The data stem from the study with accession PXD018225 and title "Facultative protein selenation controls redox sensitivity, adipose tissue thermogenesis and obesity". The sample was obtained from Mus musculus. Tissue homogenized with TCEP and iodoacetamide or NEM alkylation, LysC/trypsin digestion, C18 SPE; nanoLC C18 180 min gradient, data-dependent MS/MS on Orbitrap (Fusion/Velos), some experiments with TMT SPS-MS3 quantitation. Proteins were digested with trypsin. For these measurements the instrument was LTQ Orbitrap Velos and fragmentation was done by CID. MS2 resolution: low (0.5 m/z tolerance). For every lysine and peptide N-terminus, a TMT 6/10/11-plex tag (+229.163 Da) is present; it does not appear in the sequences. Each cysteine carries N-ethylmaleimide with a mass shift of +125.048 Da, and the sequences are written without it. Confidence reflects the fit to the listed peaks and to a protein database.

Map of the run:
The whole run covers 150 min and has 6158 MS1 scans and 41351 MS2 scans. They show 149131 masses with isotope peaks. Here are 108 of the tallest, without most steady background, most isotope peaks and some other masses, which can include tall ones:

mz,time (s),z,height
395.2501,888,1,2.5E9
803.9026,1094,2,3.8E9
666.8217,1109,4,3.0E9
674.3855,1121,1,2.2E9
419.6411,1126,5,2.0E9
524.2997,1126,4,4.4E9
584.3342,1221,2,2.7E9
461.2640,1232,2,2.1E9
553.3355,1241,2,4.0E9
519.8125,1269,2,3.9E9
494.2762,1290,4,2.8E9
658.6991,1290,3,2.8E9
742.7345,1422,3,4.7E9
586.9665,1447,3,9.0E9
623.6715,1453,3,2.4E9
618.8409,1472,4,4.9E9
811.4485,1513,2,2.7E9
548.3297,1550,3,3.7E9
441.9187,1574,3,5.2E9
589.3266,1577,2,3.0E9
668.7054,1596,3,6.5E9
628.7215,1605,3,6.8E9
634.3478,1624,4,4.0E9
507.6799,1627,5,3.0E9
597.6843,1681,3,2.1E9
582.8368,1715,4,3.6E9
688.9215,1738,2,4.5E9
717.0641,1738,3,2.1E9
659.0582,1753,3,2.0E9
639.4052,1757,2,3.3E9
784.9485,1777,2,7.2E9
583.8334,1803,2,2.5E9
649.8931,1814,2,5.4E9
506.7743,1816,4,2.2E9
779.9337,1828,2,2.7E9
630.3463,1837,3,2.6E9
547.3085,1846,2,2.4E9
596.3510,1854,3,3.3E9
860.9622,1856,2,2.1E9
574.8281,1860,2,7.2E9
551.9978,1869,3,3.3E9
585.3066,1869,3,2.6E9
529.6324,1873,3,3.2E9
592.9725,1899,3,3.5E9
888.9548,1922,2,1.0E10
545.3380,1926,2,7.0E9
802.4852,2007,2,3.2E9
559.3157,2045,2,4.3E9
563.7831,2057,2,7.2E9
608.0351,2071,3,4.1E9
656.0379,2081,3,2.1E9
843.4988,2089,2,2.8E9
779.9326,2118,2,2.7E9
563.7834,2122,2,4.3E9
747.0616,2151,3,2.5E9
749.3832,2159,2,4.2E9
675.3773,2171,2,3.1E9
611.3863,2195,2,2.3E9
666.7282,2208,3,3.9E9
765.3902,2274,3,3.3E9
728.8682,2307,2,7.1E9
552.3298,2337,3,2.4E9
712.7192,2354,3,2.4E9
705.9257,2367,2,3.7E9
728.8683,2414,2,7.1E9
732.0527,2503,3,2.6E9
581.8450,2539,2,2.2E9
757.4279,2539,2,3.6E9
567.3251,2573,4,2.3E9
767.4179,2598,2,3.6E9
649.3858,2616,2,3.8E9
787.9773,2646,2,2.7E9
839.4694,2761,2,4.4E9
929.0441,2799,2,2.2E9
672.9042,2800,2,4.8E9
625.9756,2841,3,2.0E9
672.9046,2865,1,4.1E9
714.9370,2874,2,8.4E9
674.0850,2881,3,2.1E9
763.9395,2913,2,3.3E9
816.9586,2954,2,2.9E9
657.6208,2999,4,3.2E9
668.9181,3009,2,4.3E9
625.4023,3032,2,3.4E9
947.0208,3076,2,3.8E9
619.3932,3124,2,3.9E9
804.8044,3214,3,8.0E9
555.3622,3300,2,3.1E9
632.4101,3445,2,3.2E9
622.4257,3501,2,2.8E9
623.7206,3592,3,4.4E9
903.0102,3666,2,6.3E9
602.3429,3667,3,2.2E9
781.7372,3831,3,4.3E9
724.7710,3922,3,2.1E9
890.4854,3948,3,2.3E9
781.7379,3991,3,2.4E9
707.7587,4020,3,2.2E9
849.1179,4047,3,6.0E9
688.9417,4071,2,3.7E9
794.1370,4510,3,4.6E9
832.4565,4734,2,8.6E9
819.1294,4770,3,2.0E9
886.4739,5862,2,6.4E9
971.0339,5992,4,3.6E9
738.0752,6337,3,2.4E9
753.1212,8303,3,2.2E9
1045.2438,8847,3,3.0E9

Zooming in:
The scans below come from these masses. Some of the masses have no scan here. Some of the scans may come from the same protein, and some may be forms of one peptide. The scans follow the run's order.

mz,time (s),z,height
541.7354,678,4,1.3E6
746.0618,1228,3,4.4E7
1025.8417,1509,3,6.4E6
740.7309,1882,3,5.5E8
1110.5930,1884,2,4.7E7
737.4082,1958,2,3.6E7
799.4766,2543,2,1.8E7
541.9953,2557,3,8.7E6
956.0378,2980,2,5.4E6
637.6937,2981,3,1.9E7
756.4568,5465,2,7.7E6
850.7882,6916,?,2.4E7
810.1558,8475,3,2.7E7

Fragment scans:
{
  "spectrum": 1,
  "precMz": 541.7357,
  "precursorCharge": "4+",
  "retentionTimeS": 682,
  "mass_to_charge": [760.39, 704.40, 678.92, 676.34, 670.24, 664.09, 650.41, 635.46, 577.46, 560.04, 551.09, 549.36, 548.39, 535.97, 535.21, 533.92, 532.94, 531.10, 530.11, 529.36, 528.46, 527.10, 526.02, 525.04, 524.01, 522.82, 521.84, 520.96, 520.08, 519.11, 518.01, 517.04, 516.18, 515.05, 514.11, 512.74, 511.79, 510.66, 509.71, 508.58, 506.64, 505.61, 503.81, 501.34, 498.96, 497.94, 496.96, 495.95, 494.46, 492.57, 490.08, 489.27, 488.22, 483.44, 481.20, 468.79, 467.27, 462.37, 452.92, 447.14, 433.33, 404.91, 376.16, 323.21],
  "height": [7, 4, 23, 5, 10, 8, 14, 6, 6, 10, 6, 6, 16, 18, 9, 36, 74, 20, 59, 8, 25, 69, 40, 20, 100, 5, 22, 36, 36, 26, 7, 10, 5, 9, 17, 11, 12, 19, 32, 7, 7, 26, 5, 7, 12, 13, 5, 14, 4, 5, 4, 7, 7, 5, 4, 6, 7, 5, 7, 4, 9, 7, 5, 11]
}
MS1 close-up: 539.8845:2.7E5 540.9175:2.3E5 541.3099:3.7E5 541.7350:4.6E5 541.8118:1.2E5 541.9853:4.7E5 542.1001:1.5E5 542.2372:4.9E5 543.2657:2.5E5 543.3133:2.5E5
Suggested sequence: not identified

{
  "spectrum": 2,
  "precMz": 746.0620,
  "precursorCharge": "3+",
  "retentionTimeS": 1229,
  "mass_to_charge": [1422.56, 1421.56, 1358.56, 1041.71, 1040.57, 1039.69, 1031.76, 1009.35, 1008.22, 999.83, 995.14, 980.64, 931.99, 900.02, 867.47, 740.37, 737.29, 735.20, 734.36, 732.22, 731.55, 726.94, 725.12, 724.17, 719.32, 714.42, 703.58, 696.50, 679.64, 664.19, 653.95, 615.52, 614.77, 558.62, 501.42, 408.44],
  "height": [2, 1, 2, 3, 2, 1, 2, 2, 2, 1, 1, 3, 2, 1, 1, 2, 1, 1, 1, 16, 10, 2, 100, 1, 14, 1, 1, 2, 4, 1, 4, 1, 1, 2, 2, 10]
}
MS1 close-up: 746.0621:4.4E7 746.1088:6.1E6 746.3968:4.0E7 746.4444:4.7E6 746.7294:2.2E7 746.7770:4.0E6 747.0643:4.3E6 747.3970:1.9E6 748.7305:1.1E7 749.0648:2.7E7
Suggested sequence: LKDGENLENNM(ox)ESLR
Estimated confidence: 90%
Alternatives: none
Source protein: Ras GTPase-activating protein 3 (Rasa3, Q60790)
Peak identities: 408.44 b3++, 679.64 b8++, 740.37 precursor-H2O+++

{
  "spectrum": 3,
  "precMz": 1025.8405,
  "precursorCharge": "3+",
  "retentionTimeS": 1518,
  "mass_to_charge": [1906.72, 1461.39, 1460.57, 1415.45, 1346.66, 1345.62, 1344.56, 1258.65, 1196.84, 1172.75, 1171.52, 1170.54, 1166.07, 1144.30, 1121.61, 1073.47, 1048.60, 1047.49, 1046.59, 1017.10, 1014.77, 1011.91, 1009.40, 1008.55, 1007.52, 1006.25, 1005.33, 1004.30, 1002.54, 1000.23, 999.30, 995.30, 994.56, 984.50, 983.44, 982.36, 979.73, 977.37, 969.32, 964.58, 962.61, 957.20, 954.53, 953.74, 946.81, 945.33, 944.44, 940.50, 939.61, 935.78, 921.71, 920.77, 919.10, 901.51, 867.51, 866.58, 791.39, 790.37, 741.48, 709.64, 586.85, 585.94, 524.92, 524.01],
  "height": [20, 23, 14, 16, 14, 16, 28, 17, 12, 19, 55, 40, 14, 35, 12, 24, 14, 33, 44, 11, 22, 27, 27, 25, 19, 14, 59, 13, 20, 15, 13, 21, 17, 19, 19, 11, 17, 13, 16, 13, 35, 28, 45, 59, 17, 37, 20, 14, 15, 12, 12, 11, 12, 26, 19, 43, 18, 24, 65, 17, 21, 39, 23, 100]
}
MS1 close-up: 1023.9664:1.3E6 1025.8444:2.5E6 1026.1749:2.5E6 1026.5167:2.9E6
Suggested sequence: TKNEDPGSNSQDSSPPGEWCK
Estimated confidence: 90%
Alternatives: none
Source protein: SH3 domain-containing protein 19 (Sh3d19, Q91X43)
Peak identities: 524.01 b5++, 585.94 y7++, 790.37 y3, 866.58 b12++, 944.44 b14-H2O++, 953.74 b14++, 1046.59 b5, 1047.49 b5 isotope, 1073.47 y6, 1170.54 y7, 1344.56 y9, 1345.62 y9 isotope

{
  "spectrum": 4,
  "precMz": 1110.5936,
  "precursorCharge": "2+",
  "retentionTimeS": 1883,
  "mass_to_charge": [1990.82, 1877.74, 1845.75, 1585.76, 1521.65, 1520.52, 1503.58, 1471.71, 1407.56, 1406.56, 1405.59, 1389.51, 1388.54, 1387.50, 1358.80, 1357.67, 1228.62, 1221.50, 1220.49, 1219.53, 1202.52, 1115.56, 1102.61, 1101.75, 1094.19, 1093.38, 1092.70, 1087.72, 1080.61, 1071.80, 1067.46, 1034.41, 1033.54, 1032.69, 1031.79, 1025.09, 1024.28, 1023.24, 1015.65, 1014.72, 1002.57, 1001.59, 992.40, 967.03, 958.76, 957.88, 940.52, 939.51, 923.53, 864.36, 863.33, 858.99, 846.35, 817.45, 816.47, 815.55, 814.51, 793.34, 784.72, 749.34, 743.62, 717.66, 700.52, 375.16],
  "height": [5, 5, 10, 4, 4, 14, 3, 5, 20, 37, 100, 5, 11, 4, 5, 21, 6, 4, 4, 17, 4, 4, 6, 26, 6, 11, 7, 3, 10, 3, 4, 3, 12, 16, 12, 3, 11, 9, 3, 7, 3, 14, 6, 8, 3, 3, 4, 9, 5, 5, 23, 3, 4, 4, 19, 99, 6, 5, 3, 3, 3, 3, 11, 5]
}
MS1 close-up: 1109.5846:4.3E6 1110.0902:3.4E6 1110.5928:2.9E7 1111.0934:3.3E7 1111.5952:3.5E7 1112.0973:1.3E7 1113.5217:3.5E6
Suggested sequence: LKDGENLENNMESLR
Estimated confidence: 99%
Alternatives: none
Source protein: Ras GTPase-activating protein 3 (Rasa3, Q60790)
Peak identities: 375.16 y3, 700.52 b2, 749.34 y6, 815.55 b3, 816.47 b3 isotope, 846.35 y7-NH3, 863.33 y7, 864.36 y7 isotope, 939.51 y14++, 992.40 y8, 1001.59 b5, 1002.57 b5 isotope, 1101.75 precursor-H2O++, 1115.56 b6, 1202.52 y10-NH3, 1219.53 y10, 1220.49 y10 isotope, 1228.62 b7, 1357.67 b8, 1358.80 b8 isotope, 1387.50 y12-H2O, 1388.54 y12-NH3, 1389.51 y12-NH3 isotope, 1405.59 y12, 1406.56 y12 isotope, 1471.71 b9, 1503.58 y13-NH3, 1520.52 y13, 1521.65 y13 isotope, 1585.76 b10, 1845.75 b12, 1877.74 y14

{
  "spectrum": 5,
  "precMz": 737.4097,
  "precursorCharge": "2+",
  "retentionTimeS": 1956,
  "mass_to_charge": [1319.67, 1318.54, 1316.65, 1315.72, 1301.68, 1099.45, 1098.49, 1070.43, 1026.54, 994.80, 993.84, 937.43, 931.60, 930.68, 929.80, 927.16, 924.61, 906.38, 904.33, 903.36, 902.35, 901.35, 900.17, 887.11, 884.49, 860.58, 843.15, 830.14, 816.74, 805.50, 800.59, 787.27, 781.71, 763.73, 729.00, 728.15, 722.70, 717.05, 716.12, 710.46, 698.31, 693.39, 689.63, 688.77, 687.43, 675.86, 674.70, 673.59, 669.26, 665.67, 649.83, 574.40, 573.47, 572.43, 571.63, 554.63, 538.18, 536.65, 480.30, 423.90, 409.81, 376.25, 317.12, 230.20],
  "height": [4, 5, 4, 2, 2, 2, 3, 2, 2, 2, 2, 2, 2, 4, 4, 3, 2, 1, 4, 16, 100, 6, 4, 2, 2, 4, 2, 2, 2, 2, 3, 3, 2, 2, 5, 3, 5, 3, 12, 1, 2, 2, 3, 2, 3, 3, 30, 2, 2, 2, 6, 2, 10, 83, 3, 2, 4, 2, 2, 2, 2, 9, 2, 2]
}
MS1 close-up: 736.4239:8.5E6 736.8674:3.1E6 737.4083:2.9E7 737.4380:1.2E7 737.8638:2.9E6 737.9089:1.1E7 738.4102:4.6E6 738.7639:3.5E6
Suggested sequence: SCEIDPVK
Estimated confidence: 99%
Alternatives: none
Source protein: Ras GTPase-activating protein 3 (Rasa3, Q60790) (or a close relative)
Peak identities: 376.25 y1, 572.43 y3, 573.47 y3 isotope, 687.43 y4, 787.27 b4, 800.59 y5, 902.35 b5, 903.36 b5 isotope, 1098.49 b7, 1099.45 b7 isotope

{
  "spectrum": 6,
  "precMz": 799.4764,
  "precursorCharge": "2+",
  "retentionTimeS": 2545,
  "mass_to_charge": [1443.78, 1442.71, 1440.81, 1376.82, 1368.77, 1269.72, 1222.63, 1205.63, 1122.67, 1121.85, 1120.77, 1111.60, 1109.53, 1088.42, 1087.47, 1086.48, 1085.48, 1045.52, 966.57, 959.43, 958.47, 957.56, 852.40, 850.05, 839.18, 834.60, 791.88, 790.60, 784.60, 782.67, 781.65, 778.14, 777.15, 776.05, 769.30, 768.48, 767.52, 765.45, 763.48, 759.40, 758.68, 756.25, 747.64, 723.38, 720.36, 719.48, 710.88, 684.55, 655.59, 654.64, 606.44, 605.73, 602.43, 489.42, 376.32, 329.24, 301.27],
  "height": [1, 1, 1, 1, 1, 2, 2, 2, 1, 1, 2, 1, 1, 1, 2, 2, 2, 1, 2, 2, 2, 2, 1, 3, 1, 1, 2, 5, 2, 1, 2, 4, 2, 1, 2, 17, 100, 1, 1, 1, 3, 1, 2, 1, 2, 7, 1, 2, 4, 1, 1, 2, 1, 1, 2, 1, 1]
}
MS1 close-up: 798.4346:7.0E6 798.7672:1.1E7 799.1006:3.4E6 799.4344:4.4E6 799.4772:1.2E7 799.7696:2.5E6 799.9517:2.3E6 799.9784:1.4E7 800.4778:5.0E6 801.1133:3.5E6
Suggested sequence: VM(ox)GVNSYILK
Estimated confidence: 90%
Alternatives: none
Source protein: Ubiquinol-cytochrome c reductase complex assembly factor 1 (Uqcc1, Q9CWU6)
Peak identities: 790.60 precursor-H2O++, 966.57 y6, 1269.72 y9

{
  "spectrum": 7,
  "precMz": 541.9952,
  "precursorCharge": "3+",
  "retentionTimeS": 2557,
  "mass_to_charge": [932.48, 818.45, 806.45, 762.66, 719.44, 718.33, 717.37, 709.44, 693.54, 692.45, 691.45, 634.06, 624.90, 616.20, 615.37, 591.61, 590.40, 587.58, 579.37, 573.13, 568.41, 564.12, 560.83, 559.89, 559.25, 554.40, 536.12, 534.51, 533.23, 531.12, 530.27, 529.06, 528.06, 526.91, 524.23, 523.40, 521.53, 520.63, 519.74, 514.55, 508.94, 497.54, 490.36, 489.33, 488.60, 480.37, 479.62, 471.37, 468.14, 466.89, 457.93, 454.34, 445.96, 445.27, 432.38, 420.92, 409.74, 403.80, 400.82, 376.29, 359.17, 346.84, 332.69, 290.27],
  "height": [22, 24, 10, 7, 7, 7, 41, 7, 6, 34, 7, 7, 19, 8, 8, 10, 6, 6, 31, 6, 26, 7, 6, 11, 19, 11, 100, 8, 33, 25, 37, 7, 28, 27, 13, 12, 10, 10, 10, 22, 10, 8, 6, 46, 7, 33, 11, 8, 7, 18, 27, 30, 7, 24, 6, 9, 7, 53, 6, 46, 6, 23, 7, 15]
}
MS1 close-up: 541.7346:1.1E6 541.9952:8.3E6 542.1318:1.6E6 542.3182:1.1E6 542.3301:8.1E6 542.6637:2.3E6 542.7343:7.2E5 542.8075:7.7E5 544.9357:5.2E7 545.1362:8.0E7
Suggested sequence: LHVLNTCLK
Estimated confidence: 99%
Alternatives: none
Source protein: FAST kinase domain-containing protein 2, mitochondrial (Fastkd2, Q922E6)
Peak identities: 290.27 b3++, 346.84 b4++, 376.29 y1, 403.80 b5++, 409.74 y4++, 445.27 b6-H2O++, 454.34 b6++, 457.93 y5-H2O++, 466.89 y5++, 471.37 y2-H2O, 480.37 b2, 489.33 y2, 490.36 y2 isotope, 523.40 y6++, 536.12 precursor-H2O+++, 559.25 b7-H2O++, 568.41 b7++, 579.37 b3, 624.90 b8++, 692.45 b4, 693.54 b4 isotope, 717.37 y3, 718.33 y3 isotope, 806.45 b5, 818.45 y4, 932.48 y5

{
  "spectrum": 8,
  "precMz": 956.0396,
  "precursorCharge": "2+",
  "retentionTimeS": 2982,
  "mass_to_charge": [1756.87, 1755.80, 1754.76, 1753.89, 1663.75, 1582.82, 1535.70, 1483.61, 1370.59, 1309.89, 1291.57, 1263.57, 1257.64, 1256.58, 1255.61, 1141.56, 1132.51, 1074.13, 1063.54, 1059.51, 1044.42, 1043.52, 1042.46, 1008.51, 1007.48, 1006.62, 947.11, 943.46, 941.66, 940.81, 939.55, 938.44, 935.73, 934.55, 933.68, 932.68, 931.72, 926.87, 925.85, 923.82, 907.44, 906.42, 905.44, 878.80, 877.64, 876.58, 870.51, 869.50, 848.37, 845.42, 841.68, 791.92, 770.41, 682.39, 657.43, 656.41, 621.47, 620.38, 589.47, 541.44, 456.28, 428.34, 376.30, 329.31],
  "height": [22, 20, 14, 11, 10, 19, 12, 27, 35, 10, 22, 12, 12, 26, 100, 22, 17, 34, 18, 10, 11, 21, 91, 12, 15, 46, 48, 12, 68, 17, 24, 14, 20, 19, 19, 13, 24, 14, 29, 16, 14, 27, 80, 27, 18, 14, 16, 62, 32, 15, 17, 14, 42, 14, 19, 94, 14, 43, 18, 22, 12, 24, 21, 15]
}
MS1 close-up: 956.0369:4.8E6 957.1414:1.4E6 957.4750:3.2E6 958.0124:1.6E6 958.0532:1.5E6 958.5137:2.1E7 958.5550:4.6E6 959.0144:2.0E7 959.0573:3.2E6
Suggested sequence: VVIDNVHGCPFK
Estimated confidence: 99%
Alternatives: none
Source protein: FAST kinase domain-containing protein 2, mitochondrial (Fastkd2, Q922E6)
Peak identities: 329.31 b1, 376.30 y1, 428.34 b2, 541.44 b3, 620.38 y3, 621.47 y3 isotope, 656.41 b4, 657.43 b4 isotope, 770.41 b5, 791.92 y11++, 848.37 y4, 869.50 b6, 870.51 b6 isotope, 905.44 y5, 906.42 y5 isotope, 947.11 precursor-H2O++, 1006.62 b7, 1007.48 b7 isotope, 1042.46 y6, 1043.52 y6 isotope, 1063.54 b8, 1141.56 y7, 1255.61 y8, 1256.58 y8 isotope, 1291.57 b9, 1370.59 y9, 1483.61 y10, 1535.70 b11, 1582.82 y11

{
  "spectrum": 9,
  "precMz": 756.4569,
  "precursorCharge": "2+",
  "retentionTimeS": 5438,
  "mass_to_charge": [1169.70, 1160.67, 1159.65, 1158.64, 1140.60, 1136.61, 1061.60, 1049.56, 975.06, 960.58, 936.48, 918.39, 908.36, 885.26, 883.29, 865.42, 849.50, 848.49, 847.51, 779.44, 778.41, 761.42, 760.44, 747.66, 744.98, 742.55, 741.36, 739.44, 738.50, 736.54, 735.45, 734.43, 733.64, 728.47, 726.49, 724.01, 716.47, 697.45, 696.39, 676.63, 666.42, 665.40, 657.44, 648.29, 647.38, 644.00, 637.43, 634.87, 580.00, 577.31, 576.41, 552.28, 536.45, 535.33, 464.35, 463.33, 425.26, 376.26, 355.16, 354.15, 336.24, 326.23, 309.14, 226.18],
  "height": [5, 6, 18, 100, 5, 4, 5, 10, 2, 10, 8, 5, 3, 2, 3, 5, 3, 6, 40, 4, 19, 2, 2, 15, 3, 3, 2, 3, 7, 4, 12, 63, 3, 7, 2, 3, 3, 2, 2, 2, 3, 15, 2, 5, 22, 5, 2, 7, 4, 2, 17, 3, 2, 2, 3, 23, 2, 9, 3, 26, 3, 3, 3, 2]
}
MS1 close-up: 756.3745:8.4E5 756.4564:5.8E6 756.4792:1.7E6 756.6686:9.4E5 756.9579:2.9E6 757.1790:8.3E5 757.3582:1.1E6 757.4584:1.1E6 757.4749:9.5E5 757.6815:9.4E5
Suggested sequence: unassigned

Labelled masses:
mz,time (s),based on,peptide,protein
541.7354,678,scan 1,not assigned,-
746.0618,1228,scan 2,LKDGENLENNM(ox)ESLR,Rasa3
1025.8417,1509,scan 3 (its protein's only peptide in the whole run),TKNEDPGSNSQDSSPPGEWCK,Sh3d19 (rests on one peptide)
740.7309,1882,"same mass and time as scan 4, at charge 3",LKDGENLENNMESLR,Rasa3
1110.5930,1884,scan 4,LKDGENLENNMESLR,Rasa3
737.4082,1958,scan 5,SCEIDPVK,Rasa3 (or a close relative)
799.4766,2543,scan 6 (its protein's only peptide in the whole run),VM(ox)GVNSYILK,Uqcc1 (rests on one peptide)
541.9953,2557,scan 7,LHVLNTCLK,Fastkd2
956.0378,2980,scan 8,VVIDNVHGCPFK,Fastkd2
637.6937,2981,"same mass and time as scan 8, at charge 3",VVIDNVHGCPFK,Fastkd2
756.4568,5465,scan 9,not assigned,-
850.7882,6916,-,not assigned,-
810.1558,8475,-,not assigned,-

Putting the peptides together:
- Scans 2, 4 and 5: 2 peptides of Ras GTPase-activating protein 3 (Rasa3, Q60790). These scans cover residues 409-431 of its 834 residues. 1 of the peptides could also come from a close relative.
- Scans 7 and 8: 2 peptides of FAST kinase domain-containing protein 2, mitochondrial (Fastkd2, Q922E6). These scans cover residues 355-366 and 526-534 of its 689 residues.